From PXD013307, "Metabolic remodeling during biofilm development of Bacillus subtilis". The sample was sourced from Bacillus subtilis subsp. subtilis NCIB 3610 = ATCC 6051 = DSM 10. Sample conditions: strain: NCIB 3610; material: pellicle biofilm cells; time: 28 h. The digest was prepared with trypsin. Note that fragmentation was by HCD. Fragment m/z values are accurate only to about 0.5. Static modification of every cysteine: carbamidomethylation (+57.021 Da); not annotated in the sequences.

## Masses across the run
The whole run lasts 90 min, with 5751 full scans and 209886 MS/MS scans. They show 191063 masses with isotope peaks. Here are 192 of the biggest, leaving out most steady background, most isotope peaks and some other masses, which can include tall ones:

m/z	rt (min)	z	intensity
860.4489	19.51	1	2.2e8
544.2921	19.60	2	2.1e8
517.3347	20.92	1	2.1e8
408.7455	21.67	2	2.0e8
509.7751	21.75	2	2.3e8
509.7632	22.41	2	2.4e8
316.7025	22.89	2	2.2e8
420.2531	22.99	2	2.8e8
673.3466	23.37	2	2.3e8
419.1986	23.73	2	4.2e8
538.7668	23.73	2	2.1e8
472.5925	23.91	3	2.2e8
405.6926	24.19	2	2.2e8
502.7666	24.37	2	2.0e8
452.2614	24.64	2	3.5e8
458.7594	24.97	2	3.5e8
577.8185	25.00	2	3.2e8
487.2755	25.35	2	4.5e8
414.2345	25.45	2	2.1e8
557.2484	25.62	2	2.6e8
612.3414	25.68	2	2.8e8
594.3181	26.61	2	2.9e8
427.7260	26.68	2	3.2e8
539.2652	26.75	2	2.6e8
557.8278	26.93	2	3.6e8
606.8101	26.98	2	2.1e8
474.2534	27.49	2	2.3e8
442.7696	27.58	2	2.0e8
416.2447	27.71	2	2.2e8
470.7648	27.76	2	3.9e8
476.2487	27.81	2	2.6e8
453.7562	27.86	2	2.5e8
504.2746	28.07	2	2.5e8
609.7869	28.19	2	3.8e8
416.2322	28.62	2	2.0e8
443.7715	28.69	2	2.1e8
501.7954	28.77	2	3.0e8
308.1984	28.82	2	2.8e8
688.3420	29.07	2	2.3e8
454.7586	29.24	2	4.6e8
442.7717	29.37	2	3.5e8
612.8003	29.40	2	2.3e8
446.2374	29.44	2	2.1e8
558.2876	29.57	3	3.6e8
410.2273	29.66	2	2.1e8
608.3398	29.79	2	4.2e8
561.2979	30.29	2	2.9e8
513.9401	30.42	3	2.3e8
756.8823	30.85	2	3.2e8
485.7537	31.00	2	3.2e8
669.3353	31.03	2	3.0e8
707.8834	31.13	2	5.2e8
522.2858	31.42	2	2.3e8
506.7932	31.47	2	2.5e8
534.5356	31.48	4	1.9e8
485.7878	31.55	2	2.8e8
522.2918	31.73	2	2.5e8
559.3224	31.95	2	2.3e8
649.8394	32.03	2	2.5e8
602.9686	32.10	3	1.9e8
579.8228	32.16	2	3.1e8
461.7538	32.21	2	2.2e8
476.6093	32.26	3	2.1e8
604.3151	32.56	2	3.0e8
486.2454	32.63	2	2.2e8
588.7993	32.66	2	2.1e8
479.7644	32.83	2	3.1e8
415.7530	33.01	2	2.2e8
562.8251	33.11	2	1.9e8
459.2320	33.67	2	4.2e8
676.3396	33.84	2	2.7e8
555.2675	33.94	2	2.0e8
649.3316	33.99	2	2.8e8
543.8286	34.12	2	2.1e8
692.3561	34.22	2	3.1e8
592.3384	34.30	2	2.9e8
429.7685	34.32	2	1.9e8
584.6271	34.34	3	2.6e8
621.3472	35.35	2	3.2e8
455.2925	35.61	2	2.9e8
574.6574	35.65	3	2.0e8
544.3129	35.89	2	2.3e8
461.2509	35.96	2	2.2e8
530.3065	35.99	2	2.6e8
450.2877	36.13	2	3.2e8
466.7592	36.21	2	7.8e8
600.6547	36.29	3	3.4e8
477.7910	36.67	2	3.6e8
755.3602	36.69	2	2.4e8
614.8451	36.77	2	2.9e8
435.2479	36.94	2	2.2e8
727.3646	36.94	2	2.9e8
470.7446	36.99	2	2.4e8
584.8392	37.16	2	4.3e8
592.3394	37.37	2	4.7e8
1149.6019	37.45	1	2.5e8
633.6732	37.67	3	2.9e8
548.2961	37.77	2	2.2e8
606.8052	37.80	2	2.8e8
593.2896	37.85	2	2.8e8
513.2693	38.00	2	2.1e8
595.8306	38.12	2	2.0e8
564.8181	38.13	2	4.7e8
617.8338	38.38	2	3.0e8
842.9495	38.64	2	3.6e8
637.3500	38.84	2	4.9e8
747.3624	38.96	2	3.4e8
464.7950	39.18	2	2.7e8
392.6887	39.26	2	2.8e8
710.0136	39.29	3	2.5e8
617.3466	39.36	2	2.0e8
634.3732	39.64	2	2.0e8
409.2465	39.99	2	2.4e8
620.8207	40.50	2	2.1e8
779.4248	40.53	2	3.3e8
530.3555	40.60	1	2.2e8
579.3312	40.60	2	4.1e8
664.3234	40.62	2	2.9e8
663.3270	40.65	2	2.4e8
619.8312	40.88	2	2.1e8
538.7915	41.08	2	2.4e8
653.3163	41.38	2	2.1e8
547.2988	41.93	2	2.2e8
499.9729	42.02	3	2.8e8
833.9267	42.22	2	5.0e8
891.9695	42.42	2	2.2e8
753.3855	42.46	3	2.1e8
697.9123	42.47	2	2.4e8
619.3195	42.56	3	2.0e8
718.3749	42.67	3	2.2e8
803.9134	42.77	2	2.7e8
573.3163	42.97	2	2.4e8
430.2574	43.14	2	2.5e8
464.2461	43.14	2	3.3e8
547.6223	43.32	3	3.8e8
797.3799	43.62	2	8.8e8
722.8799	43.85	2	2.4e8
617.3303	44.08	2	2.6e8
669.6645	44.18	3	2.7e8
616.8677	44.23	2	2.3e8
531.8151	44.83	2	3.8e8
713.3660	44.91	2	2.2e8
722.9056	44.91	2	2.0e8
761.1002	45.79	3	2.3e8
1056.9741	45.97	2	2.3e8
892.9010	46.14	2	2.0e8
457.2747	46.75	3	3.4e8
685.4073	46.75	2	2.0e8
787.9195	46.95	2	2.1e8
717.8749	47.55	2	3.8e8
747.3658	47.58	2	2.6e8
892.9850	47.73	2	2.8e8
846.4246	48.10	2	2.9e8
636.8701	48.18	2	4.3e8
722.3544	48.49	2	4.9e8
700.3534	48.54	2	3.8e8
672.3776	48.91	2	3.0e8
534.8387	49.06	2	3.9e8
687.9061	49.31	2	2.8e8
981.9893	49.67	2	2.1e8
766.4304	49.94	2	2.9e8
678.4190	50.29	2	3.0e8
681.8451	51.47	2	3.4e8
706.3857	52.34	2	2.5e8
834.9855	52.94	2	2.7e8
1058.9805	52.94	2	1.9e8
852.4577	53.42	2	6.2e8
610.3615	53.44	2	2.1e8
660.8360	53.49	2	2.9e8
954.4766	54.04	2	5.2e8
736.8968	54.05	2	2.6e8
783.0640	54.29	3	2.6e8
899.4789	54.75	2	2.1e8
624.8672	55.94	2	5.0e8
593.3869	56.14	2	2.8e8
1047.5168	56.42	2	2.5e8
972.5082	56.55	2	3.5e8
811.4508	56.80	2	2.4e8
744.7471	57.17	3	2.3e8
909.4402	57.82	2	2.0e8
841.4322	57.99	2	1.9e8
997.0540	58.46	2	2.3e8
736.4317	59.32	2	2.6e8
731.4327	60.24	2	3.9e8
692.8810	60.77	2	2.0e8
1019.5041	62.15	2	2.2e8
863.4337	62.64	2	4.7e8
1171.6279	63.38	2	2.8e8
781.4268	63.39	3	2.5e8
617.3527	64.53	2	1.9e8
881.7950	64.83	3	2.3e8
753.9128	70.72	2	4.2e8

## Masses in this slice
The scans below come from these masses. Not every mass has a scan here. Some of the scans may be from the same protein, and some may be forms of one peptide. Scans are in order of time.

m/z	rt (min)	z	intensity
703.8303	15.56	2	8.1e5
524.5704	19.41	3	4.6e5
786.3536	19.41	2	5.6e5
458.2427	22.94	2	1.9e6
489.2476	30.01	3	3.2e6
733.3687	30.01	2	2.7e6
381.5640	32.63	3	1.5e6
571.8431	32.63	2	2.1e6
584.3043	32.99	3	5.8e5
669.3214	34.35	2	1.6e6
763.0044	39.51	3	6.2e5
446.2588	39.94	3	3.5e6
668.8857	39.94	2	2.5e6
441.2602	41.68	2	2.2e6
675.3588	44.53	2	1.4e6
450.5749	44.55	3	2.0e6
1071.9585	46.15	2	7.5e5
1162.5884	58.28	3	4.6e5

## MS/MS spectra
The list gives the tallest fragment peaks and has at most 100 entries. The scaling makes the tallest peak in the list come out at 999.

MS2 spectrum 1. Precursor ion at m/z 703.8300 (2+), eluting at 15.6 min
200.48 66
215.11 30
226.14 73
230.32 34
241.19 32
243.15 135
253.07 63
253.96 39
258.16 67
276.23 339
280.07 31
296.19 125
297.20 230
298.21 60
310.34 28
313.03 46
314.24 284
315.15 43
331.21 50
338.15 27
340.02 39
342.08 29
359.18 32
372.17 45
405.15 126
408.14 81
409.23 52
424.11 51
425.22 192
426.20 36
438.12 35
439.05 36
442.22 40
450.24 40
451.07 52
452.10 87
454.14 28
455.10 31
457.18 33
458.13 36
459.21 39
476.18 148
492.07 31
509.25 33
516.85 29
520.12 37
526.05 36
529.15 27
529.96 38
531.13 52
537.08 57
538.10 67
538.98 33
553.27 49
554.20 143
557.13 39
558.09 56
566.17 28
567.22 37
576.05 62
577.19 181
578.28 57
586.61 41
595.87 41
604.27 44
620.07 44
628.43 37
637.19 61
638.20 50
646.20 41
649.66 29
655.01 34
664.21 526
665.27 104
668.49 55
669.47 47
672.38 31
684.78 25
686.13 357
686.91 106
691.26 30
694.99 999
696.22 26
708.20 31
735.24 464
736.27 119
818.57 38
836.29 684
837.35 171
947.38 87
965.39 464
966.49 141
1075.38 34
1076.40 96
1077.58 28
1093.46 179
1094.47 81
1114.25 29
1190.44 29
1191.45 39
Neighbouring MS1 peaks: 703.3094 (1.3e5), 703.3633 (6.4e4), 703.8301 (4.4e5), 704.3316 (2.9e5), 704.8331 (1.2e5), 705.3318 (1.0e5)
Top candidate: QANQETASTAETR
Confidence in the match: near certain, 99%
Alternative assignments: none close
From: Uncharacterized membrane protein YvbJ (yvbJ, O32247)
Labelled peaks: {"p-H2O++": 694.99, "y8": 836.29, "y6": 664.21, "y7": 735.24, "y9": 965.39, "y2": 276.23, "b3": 314.24, "b3-NH3": 297.20, "b4-NH3": 425.22, "y5": 577.19, "y10": 1093.46, "y8 isotope": 837.35, "y4": 476.18, "b5-NH3": 554.20, "y9 isotope": 966.49, "y3": 405.15, "b3-H2O": 296.19, "y7 isotope": 736.27, "y6 isotope": 665.27, "y10-NH3": 1076.40, "y9-H2O": 947.38, "y10 isotope": 1094.47, "y2-H2O": 258.16, "y5 isotope": 578.28, "b4-H2O": 424.11, "b5-H2O": 553.27, "y6-H2O": 646.20, "b4": 442.22, "y4-NH3": 459.21, "b4-NH3 isotope": 426.20, "y4-H2O": 458.13, "y10-H2O": 1075.38, "b6": 672.38, "y11-NH3": 1190.44, "y10-NH3 isotope": 1077.58}

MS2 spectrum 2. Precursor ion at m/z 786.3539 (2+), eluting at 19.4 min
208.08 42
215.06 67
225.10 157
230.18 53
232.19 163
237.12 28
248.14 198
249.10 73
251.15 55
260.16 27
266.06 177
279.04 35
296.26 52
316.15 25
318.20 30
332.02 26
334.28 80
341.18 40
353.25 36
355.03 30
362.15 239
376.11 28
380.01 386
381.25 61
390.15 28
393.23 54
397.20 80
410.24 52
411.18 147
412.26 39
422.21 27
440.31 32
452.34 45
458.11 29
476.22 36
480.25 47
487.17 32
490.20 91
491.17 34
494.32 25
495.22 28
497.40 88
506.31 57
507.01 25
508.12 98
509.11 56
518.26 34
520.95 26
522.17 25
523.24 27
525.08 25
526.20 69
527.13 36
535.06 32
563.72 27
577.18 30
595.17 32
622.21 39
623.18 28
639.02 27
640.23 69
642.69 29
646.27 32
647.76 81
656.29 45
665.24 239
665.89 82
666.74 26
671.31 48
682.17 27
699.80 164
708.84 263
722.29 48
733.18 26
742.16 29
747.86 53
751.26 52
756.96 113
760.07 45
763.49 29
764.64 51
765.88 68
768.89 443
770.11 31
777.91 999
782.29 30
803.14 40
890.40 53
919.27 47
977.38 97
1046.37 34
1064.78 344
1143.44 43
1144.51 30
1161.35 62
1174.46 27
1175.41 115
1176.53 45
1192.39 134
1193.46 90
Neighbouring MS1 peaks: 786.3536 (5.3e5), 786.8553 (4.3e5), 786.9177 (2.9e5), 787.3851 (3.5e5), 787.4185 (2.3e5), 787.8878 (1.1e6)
Top candidate: ELHQSSSYNDYTK
Confidence in the match: near certain, 99%
Alternative assignments: none close
From: Uncharacterized membrane protein YvbJ (yvbJ, O32247)
Labelled peaks: {"b3": 380.01, "y9": 1064.78, "b3-H2O": 362.15, "b6-NH3 or y11++": 665.24, "y2": 248.14, "b2-H2O": 225.10, "y3": 411.18, "y10": 1192.39, "y10-NH3": 1175.41, "b4": 508.12, "y8": 977.38, "b4-H2O": 490.20, "y10 isotope": 1193.46, "y5": 640.23, "y4": 526.20, "a2": 215.06, "b10": 1161.35, "y2-H2O": 230.18, "y7": 890.40, "b7-H2O": 751.26, "y10-NH3 isotope": 1176.53, "b10-H2O": 1143.44, "y5-H2O": 622.21, "y3 isotope": 412.26, "b5": 595.17, "b5-H2O": 577.18, "b6": 682.17, "y10-H2O": 1174.46}

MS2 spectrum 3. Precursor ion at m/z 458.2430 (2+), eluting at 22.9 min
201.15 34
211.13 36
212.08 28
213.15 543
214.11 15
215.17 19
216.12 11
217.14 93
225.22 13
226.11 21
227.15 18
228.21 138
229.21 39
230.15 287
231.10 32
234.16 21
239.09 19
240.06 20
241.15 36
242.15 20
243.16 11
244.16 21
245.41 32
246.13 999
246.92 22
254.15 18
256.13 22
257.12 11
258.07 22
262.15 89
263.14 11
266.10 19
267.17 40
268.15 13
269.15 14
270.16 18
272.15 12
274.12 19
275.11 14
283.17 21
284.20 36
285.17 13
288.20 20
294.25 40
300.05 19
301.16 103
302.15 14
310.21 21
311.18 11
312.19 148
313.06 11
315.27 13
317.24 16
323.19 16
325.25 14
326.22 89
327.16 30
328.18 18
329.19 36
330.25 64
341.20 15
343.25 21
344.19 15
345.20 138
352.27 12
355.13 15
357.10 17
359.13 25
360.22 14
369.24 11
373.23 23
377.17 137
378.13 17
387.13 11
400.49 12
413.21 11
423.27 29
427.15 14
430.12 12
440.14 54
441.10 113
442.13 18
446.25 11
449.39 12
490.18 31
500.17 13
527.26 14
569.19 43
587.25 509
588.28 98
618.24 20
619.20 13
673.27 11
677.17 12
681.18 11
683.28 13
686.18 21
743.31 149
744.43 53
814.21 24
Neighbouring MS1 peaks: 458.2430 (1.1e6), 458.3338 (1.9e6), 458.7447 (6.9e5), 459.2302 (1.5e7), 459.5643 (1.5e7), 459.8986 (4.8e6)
Top candidate: TAGVPIDDK
Confidence in the match: near certain, 99%
Alternative assignments: none close
From: Uncharacterized membrane protein YvbJ (yvbJ, O32247)
Labelled peaks: {"y5": 587.25, "b3": 230.15, "y7": 743.31, "b4-NH3": 312.19, "y3": 377.17, "a4": 301.16, "y5 isotope": 588.28, "y2": 262.15, "y7 isotope": 744.43, "y5++": 294.25, "b4": 329.19, "y4": 490.18, "y3-H2O": 359.13, "y2-H2O": 244.16, "y3 isotope": 378.13}

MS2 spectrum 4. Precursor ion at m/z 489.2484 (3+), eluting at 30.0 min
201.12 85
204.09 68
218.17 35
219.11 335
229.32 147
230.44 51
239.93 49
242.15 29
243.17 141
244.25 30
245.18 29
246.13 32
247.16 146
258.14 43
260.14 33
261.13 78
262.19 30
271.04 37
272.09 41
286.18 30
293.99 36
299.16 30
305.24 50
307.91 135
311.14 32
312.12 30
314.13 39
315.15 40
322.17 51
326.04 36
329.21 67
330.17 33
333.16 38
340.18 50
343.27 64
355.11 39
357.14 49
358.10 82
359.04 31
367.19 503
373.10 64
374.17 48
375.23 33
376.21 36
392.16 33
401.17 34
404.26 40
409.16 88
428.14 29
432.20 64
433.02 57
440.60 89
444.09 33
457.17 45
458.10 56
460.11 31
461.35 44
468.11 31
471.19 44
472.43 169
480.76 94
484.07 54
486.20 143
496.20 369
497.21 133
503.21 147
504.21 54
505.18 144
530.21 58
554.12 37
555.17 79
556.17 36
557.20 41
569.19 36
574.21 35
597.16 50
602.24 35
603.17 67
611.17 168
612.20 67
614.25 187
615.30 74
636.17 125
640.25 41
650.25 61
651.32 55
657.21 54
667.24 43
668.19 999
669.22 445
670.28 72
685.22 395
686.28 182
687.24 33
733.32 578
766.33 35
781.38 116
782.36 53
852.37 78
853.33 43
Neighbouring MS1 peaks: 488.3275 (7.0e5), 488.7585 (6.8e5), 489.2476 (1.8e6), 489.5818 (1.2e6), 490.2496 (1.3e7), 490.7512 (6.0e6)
Top candidate: KEDIQAIGDSSFR
Confidence in the match: near certain, 99%
Alternative assignments: none close
From: Uncharacterized membrane protein YvbJ (yvbJ, O32247)
Labelled peaks: {"y6": 668.19, "b6": 685.22, "y4": 496.20, "b5": 614.25, "b6 isotope": 686.28, "y5": 611.17, "b4": 486.20, "b5++": 307.91, "y4 isotope": 497.21, "y7": 781.38, "y3": 409.16, "y8": 852.37, "b5 isotope": 615.30, "y5 isotope": 612.20, "b3": 373.10, "y7 isotope": 782.36, "y2": 322.17, "y8 isotope": 853.33, "b2": 258.14}

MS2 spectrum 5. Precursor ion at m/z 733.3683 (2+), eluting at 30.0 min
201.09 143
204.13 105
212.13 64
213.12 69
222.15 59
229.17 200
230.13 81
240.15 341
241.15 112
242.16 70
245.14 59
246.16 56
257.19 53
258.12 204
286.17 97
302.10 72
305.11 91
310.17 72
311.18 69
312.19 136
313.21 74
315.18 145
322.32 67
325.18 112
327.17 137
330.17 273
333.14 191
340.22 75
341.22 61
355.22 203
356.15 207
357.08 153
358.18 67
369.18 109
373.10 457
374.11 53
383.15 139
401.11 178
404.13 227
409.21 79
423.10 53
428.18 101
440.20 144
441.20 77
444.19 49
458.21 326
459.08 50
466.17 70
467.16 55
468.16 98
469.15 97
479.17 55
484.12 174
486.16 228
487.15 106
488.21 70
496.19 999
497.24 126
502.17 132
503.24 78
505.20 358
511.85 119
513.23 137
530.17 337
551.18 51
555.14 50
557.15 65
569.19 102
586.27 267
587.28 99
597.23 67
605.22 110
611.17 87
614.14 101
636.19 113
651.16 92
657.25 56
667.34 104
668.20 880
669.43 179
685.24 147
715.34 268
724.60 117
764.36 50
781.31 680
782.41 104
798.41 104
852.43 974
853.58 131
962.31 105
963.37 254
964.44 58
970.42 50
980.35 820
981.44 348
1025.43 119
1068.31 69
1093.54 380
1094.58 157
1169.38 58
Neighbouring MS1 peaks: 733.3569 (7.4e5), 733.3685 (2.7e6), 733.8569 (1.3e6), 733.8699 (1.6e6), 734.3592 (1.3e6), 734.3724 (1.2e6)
The same neutral mass as scan 4, at another charge and at about the same time. Recurring here: scan 4's b5, b6, y3, y4, y5, y6, y7 and y8.
Top candidate: KEDIQAIGDSSFR
Confidence in the match: near certain, 99%
Alternative assignments: none close
From: Uncharacterized membrane protein YvbJ (yvbJ, O32247)
Labelled peaks: {"y4": 496.19, "y8": 852.43, "y6": 668.20, "y9": 980.35, "y7": 781.31, "b3": 373.10, "y10": 1093.54, "y9 isotope": 981.44, "b2-H2O": 240.15, "a4": 458.21, "a5": 586.27, "y9-NH3": 963.37, "b4": 486.16, "b3-NH3": 356.15, "b2": 258.12, "y10 isotope": 1094.58, "b6": 685.24, "y8 isotope": 853.58, "y4 isotope": 497.24, "b7": 798.41, "y7 isotope": 782.41, "b6-H2O": 667.34, "b5": 614.14, "b4-H2O": 468.16, "y2-NH3": 305.11, "y5": 611.17, "y3": 409.21, "b5-NH3": 597.23, "y9-NH3 isotope": 964.44, "a6": 657.25, "y4-NH3": 479.17, "b3 isotope": 374.11, "b9": 970.42, "y7-NH3": 764.36}

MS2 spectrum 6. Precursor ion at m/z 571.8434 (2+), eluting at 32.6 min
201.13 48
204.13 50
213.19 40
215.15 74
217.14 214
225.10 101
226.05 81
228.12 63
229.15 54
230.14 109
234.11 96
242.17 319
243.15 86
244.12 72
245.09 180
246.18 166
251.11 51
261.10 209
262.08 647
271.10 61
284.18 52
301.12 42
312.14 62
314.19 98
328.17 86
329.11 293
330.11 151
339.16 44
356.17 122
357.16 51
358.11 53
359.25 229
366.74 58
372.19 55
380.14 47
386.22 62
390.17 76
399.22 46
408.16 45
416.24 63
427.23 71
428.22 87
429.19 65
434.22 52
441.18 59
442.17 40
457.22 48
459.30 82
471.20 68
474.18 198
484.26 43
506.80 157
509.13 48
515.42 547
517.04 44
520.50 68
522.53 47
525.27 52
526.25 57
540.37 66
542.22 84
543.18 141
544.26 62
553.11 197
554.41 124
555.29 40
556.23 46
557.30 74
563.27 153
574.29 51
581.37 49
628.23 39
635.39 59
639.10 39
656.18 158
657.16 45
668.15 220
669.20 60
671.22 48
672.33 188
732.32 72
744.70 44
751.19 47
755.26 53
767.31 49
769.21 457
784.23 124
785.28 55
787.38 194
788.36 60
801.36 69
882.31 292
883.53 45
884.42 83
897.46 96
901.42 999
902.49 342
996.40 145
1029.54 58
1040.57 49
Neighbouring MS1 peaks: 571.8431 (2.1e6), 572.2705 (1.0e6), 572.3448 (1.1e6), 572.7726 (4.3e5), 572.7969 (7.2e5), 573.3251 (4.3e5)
Top candidate: LKNDVVDLVK
Confidence in the match: near certain, 99%
Alternative assignments: none close
From: Uncharacterized membrane protein YvbJ (yvbJ, O32247)
Labelled peaks: {"y8": 901.42, "y9++": 515.42, "y8 isotope": 902.49, "b2": 242.17, "y3": 359.25, "y4": 474.18, "b5-NH3": 553.11, "y7": 787.38, "y6": 672.33, "b9": 996.40, "b7": 784.23, "b3": 356.17, "b2-NH3": 225.10, "b8": 897.46, "a3": 328.17, "y8-NH3": 884.42, "b4": 471.20, "y2-H2O": 228.12, "y7 isotope": 788.36, "y9": 1029.54, "b7 isotope": 785.28, "b7-NH3": 767.31, "y4-NH3": 457.22, "y5-NH3": 556.23, "b3-NH3": 339.16}

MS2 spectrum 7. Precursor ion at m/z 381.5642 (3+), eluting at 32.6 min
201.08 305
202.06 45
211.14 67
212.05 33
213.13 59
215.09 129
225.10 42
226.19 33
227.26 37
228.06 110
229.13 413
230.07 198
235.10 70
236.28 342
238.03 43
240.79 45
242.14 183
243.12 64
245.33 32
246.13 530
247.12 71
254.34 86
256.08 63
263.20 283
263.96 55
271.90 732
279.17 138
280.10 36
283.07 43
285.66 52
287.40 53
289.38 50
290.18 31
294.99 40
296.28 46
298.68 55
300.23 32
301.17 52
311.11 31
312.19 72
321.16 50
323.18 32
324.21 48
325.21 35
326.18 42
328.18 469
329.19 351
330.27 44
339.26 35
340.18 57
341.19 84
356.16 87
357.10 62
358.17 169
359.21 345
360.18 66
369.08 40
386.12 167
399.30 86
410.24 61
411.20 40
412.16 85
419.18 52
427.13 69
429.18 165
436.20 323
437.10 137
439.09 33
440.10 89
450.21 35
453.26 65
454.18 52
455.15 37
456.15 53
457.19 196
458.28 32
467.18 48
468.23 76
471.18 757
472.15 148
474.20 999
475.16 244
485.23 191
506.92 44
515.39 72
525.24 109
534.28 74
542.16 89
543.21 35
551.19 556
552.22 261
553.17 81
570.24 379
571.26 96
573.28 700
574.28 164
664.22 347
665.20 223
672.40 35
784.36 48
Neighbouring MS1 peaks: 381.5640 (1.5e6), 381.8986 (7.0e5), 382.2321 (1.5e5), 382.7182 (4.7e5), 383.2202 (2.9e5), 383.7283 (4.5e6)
The same neutral mass as scan 6, in a different charge state and at about the same time. The peaks in common include scan 6's b2, b3, b4, b7, y3, y4 and y6.
Top candidate: LKNDVVDLVK
Confidence in the match: near certain, 99%
Alternative assignments: none close
From: Uncharacterized membrane protein YvbJ (yvbJ, O32247)
Labelled peaks: {"y4": 474.20, "b4": 471.18, "y5": 573.28, "y2": 246.13, "a3": 328.18, "b5": 570.24, "y3": 359.21, "b4++": 236.28, "y4 isotope": 475.16, "y4-NH3": 457.19, "b2": 242.14, "y5 isotope": 574.28, "b4 isotope": 472.15, "y2-H2O": 228.06, "b5 isotope": 571.26, "b3": 356.16, "y3-H2O": 341.19, "y3 isotope": 360.18, "b7": 784.36, "y6": 672.40, "y4-NH3 isotope": 458.28}

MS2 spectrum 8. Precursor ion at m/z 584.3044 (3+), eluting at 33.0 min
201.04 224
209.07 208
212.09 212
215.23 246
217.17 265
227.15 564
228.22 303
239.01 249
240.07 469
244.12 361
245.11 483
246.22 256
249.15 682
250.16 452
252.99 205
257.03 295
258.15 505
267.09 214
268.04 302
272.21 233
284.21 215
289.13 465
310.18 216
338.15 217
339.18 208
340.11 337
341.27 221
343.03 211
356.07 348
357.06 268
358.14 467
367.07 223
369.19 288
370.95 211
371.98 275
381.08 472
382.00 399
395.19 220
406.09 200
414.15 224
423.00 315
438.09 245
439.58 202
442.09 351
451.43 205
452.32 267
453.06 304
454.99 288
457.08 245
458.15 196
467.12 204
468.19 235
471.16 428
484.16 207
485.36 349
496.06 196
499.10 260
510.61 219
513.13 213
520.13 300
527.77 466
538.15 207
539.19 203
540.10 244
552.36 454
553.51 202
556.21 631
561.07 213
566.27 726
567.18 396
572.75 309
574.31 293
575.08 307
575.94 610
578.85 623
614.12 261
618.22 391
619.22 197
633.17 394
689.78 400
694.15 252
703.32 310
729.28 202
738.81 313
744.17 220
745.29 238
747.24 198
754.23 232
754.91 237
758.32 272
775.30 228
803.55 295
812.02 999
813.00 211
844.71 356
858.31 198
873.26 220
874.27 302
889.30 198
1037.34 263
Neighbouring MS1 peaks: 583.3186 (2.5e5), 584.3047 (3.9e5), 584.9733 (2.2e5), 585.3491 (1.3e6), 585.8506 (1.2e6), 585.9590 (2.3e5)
Top candidate: KDELFASLRDETAQK
Confidence in the match: very likely, 95%
Alternative assignments: none close
From: Uncharacterized membrane protein YvbJ (yvbJ, O32247)
Labelled peaks: {"y14++": 812.02, "y5": 575.94, "y12++": 689.78, "b5 or y11++": 633.17, "b2": 244.12, "b13++": 738.81, "b12++": 703.32, "b8++": 453.06, "y2-H2O": 257.03, "b4-H2O": 468.19, "y13++": 754.23}

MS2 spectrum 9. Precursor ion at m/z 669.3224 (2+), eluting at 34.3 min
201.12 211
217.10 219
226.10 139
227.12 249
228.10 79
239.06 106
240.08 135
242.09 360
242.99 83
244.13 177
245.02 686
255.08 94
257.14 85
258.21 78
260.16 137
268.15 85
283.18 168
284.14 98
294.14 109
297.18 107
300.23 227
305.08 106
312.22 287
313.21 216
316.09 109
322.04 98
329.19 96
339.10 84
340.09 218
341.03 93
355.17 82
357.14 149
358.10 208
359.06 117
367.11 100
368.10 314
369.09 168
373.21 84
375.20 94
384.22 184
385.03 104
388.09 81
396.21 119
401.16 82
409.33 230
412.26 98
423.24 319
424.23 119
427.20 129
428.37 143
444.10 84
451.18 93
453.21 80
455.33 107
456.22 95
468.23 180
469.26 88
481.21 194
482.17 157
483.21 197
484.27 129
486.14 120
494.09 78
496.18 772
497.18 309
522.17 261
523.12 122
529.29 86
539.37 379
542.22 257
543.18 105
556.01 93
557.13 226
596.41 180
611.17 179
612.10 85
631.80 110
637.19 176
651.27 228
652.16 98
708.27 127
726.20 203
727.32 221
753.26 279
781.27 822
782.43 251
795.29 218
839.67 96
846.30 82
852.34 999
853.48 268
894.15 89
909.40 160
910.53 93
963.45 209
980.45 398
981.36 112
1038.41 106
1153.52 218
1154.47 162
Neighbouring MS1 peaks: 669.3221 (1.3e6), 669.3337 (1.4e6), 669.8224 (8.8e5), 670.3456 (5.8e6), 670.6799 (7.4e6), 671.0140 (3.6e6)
Relative to scan 5, the neutral mass is about 128.09 Da lighter. Shared peaks include scan 5's y4, y5, y7, y8 and y9. Moved by the same mass: that scan's b3 to 245.02 (b2 here), b4 to 358.10 (b3 here), b5 to 486.14 (b4 here), b6 to 557.13 (b5 here).
Top candidate: EDIQAIGDSSFR
Confidence in the match: near certain, 99%
Alternative assignments: none close
From: Uncharacterized membrane protein YvbJ (yvbJ, O32247)
Labelled peaks: {"y8": 852.34, "y7": 781.27, "y4": 496.18, "b2": 245.02, "y9": 980.45, "y4 isotope": 497.18, "y8 isotope": 853.48, "y7 isotope": 782.43, "b5": 557.13, "b7": 727.32, "a2": 217.10, "b3-H2O": 340.09, "b3": 358.10, "b4-H2O": 468.23, "y5": 611.17, "b4": 486.14, "y9 isotope": 981.36, "y2-NH3": 305.08, "y2": 322.04, "y5 isotope": 612.10}

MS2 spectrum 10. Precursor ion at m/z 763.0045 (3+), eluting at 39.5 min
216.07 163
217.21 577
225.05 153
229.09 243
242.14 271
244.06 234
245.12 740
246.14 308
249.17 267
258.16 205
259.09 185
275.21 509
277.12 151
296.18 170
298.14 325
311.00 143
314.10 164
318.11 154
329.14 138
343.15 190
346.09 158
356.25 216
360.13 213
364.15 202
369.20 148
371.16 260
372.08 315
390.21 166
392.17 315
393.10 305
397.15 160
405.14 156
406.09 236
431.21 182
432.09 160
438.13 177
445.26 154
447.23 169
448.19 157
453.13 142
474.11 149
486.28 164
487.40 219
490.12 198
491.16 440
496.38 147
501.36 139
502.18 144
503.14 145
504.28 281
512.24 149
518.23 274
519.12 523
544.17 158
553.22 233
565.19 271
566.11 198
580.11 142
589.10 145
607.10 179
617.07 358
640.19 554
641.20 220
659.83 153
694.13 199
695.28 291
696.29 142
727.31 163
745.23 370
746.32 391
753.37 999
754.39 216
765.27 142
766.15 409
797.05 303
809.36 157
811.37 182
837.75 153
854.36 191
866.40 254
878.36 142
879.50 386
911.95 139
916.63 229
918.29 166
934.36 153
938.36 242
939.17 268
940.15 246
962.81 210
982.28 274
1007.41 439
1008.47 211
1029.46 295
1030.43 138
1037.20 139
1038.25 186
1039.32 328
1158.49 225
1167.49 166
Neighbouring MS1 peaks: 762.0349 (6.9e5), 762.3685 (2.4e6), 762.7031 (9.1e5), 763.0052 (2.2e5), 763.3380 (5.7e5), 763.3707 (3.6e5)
Top candidate: SEM(+15.99)TDDSPSYEYLLSYDKK
Confidence in the match: near certain, 99%
Alternative assignments: none close
From: Uncharacterized membrane protein YvbJ (yvbJ, O32247)
Labelled peaks: {"y6": 753.37, "b2": 217.21, "y5": 640.19, "y2": 275.21, "b8": 879.50, "y13++": 797.05, "y8": 1029.46, "b6": 695.28, "b10++": 565.19, "y7": 866.40, "y4": 553.22, "y9": 1158.49, "y5 isotope": 641.20, "y6 isotope": 754.39, "b3": 364.15, "y14++": 854.36, "y3": 390.21, "b3-H2O": 346.09, "b6 isotope": 696.29, "b5 or y9++": 580.11, "y15++": 911.95, "y8 isotope": 1030.43}

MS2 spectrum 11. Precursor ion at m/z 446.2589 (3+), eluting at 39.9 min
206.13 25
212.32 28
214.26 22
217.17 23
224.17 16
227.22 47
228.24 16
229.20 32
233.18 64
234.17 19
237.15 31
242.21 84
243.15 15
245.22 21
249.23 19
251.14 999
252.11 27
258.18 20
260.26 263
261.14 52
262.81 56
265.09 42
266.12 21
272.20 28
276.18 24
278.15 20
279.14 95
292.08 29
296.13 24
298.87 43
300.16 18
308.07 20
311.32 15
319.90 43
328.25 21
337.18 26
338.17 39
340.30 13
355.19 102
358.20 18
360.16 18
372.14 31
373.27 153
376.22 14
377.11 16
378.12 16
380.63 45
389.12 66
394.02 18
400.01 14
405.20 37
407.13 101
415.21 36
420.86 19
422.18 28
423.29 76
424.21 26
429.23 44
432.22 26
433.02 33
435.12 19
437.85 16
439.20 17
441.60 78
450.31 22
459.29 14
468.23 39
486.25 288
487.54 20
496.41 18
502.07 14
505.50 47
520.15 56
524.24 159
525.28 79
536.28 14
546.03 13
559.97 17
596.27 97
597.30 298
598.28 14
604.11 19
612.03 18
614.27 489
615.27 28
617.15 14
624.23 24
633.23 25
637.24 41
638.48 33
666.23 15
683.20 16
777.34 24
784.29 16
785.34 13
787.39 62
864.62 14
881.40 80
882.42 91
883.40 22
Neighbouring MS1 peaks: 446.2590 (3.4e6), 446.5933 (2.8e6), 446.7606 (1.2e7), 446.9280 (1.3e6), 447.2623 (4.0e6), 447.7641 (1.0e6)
Top candidate: NNVKPFLTYLK
Confidence in the match: near certain, 99%
Alternative assignments: none close
From: Uncharacterized membrane protein YvbJ (yvbJ, O32247)
Labelled peaks: {"y2": 260.26, "y4": 524.24, "b7++": 407.13, "b10++": 596.27, "y2-H2O": 242.21, "y7": 881.40, "y3": 423.29, "y3 isotope": 424.21, "b3": 328.25}

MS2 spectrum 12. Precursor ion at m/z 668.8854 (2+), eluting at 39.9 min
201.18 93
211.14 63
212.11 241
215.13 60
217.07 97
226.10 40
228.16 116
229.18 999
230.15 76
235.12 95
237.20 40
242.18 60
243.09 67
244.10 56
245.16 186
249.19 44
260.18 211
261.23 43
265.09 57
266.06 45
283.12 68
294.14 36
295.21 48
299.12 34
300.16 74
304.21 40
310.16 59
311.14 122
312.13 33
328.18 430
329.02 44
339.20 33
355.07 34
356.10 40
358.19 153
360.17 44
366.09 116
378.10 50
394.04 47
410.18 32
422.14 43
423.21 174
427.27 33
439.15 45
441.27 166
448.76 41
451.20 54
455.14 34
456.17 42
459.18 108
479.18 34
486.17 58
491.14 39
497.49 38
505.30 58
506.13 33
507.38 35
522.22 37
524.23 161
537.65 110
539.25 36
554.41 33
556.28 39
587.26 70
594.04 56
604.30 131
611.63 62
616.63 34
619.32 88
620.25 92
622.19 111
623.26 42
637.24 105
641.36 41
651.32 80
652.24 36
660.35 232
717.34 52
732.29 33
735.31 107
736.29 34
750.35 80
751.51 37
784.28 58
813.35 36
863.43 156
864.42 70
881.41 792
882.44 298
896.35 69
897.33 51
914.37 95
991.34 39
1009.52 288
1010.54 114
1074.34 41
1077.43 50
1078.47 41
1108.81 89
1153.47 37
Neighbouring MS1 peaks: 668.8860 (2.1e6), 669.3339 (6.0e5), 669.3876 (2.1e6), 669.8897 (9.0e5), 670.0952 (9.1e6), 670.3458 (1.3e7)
The same neutral mass as scan 11, in a different charge state and at about the same time. Shared peaks include scan 11's b3, y2, y3, y4 and y7.
Top candidate: NNVKPFLTYLK
Confidence in the match: near certain, 99%
Alternative assignments: none close
From: Uncharacterized membrane protein YvbJ (yvbJ, O32247)
Labelled peaks: {"b2": 229.18, "y7": 881.41, "b3": 328.18, "y7 isotope": 882.44, "y8": 1009.52, "b2-NH3": 212.11, "y2": 260.18, "y3": 423.21, "y7++": 441.27, "y4": 524.23, "y7-H2O": 863.43, "b3-NH3": 311.14, "y8 isotope": 1010.54, "y5": 637.24, "b8": 914.37, "a2": 201.18, "y5-NH3": 620.25, "y5-H2O": 619.32, "a3": 300.16, "b8-H2O": 896.35, "y2-NH3": 243.09, "y2-H2O": 242.18, "b9": 1077.43, "b4-NH3": 439.15, "b4": 456.17, "b9 isotope": 1078.47, "b7": 813.35}

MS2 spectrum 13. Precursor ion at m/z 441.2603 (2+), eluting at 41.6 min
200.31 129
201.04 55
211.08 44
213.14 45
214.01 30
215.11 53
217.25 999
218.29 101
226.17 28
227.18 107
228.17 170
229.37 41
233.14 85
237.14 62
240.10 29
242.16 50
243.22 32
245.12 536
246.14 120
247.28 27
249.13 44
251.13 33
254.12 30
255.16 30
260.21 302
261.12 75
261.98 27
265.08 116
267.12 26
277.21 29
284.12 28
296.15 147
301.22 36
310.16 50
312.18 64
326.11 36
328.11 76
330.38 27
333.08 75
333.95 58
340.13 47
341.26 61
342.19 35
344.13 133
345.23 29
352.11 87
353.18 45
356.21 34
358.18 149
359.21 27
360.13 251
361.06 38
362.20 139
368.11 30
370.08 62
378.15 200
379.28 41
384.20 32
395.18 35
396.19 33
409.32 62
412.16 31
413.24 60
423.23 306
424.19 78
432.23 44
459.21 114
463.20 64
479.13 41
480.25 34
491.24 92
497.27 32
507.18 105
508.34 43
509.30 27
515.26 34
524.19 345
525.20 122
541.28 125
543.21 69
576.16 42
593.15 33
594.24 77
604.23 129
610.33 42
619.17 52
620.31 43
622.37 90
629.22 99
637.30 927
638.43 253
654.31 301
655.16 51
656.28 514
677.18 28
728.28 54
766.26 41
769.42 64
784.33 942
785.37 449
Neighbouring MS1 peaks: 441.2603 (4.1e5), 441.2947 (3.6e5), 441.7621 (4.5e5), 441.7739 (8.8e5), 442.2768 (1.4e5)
Compared with scan 11, this peptide measures about 455.25 Da lighter. Shared peaks include that scan's y2, y3 and y4.
Top candidate: PFLTYLK
Confidence in the match: near certain, 98%
Alternative assignments: none close
From: Uncharacterized membrane protein YvbJ (yvbJ, O32247)
Labelled peaks: {"y6": 784.33, "y5": 637.30, "b2": 245.12, "y6 isotope": 785.37, "y4": 524.19, "y3": 423.23, "y2": 260.21, "y5 isotope": 638.43, "b3": 358.18, "b5-H2O": 604.23, "y4 isotope": 525.20, "b4": 459.21, "b2-H2O": 227.18, "b5": 622.37, "y3 isotope": 424.19, "y2-H2O": 242.16, "b3-H2O": 340.13, "b3 isotope": 359.21}

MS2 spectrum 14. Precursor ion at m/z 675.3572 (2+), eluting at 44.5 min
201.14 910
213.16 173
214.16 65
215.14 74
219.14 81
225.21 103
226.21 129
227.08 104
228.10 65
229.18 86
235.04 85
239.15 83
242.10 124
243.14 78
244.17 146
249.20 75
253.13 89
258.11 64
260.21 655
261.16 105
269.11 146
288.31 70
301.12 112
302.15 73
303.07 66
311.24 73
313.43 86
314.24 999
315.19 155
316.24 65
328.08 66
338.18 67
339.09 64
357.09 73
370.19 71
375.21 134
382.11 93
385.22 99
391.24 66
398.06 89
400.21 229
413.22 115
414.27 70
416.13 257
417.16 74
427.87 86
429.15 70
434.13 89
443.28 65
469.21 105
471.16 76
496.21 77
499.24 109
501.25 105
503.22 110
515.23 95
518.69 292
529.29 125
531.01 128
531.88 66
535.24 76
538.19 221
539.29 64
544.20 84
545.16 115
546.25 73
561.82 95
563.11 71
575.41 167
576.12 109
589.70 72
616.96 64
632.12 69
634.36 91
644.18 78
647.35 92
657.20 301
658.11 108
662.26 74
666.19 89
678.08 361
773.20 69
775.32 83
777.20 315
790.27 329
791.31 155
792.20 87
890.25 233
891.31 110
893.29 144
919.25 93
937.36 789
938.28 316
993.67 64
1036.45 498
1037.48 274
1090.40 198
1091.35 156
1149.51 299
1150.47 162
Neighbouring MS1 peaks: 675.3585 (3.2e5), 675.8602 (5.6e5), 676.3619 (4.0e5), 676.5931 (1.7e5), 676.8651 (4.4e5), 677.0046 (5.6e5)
Top candidate: SLLVFDHYDLK
Confidence in the match: near certain, 99%
Alternative assignments: none close
From: Uncharacterized membrane protein YvbJ (yvbJ, O32247)
Labelled peaks: {"b3": 314.24, "b2": 201.14, "y7": 937.36, "y2": 260.21, "y8": 1036.45, "y6": 790.27, "y7 isotope": 938.28, "y9": 1149.51, "y8++": 518.69, "y8 isotope": 1037.48, "y4": 538.19, "b9": 1090.40, "y9++": 575.41, "y9 isotope": 1150.47, "b9 isotope": 1091.35, "y6 isotope": 791.31, "y3": 375.21, "y2-H2O": 242.10, "b4": 413.22, "y7++": 469.21, "a4": 385.22, "p-H2O++": 666.19, "y3-H2O": 357.09, "y6-NH3": 773.20, "y4 isotope": 539.29}

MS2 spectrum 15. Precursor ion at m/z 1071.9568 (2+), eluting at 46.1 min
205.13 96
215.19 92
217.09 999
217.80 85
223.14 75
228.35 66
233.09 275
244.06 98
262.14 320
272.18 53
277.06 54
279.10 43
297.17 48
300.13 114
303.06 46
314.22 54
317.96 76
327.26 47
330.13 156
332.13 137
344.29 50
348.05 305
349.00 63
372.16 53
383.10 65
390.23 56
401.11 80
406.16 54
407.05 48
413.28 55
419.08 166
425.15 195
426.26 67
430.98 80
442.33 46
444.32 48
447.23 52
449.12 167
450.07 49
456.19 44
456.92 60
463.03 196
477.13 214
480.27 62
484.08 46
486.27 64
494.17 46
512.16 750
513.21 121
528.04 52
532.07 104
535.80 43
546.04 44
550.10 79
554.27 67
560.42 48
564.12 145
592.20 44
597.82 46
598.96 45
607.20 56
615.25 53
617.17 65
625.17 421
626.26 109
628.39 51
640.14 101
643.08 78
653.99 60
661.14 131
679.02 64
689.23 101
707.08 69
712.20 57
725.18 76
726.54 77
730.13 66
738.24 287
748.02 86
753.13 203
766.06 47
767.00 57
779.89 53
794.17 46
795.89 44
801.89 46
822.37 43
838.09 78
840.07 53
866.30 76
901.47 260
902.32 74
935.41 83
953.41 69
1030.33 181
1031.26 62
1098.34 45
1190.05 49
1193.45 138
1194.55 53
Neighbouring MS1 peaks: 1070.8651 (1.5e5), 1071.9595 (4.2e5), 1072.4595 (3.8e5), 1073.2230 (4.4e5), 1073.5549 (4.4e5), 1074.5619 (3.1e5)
Top candidate: SEMTDDSPSYEYLLSYDK
Confidence in the match: near certain, 99%
Alternative assignments: none close
From: Uncharacterized membrane protein YvbJ (yvbJ, O32247)
Labelled peaks: {"b2": 217.09, "y4": 512.16, "y5": 625.17, "y2": 262.14, "b3": 348.05, "y6 or a7": 738.24, "y7": 901.47, "y3": 425.15, "y8": 1030.33, "b4": 449.12, "b3-H2O": 330.13, "b5": 564.12, "y9": 1193.45, "b6-H2O": 661.14, "y4 isotope": 513.21, "y5 isotope": 626.26, "y11++": 689.23, "y2-H2O": 244.06, "b7-H2O": 748.02, "b4-H2O": 430.98, "y7 isotope": 902.32, "y3 isotope": 426.26, "b6": 679.02, "y8 isotope": 1031.26, "y5-H2O": 607.20, "y9 isotope": 1194.55, "b4 isotope": 450.07, "b7": 766.06, "y4-H2O": 494.17, "b5-H2O": 546.04}

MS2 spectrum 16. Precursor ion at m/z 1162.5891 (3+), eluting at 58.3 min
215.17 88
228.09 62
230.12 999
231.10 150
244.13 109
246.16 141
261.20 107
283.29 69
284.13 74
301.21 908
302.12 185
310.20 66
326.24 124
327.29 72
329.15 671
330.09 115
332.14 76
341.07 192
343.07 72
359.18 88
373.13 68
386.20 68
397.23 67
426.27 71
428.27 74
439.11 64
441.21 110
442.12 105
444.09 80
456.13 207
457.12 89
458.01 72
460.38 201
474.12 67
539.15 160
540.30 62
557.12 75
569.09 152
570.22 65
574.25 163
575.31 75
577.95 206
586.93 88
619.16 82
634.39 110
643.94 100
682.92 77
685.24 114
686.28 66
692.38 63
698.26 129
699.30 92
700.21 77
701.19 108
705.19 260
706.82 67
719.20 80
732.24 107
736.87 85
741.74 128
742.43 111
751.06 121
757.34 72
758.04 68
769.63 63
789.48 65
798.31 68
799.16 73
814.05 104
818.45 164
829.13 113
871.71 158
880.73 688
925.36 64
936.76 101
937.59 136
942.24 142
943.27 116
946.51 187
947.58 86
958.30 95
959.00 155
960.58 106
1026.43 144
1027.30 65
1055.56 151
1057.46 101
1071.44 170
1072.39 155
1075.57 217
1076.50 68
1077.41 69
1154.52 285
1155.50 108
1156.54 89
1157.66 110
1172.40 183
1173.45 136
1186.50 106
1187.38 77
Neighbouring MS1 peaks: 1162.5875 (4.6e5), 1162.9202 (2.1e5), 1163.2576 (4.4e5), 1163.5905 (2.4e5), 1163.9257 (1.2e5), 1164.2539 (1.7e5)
Top candidate: TAGVPIDDKEMELTLIPDQDTQEQIMNTIVK
Confidence in the match: near certain, 99%
Alternative assignments: none close
From: Uncharacterized membrane protein YvbJ (yvbJ, O32247)
Labelled peaks: {"b3": 230.12, "a4": 301.21, "y15++": 880.73, "b4": 329.15, "y9": 1075.57, "y4": 460.38, "y8": 946.51, "y7": 818.45, "y5": 574.25, "b10": 1026.43, "y2": 246.16, "b14++": 751.06, "b11": 1157.66, "b12++": 643.94, "y3": 359.18, "y8 isotope": 947.58, "y5 isotope": 575.31, "b5": 426.27, "y9 isotope": 1076.50, "b10 isotope": 1027.30}

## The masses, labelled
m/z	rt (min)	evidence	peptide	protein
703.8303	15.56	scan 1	QANQETASTAETR	yvbJ
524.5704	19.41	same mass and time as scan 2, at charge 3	ELHQSSSYNDYTK	yvbJ
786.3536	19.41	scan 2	ELHQSSSYNDYTK	yvbJ
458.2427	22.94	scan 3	TAGVPIDDK	yvbJ
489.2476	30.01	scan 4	KEDIQAIGDSSFR	yvbJ
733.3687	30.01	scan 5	KEDIQAIGDSSFR	yvbJ
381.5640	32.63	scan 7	LKNDVVDLVK	yvbJ
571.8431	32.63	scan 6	LKNDVVDLVK	yvbJ
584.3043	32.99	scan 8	KDELFASLRDETAQK	yvbJ
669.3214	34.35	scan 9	EDIQAIGDSSFR	yvbJ
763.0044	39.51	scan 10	SEM(+15.99)TDDSPSYEYLLSYDKK	yvbJ
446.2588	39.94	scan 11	NNVKPFLTYLK	yvbJ
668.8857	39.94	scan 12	NNVKPFLTYLK	yvbJ
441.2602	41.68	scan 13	PFLTYLK	yvbJ
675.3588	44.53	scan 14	SLLVFDHYDLK	yvbJ
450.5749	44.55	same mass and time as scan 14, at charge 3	SLLVFDHYDLK	yvbJ
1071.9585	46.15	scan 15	SEMTDDSPSYEYLLSYDK	yvbJ
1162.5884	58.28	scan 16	TAGVPIDDKEMELTLIPDQDTQEQIMNTIVK	yvbJ

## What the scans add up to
- Scans 1, 2, 3, 4, 5, 6, 7, 8, 9, 10, 11, 12, 13, 14, 15 and 16: 13 peptides of Uncharacterized membrane protein YvbJ (yvbJ, O32247). These scans cover residues 31-43, 116-126, 132-146, 157-167, 217-239, 305-335 and 409-440 of its 605 residues.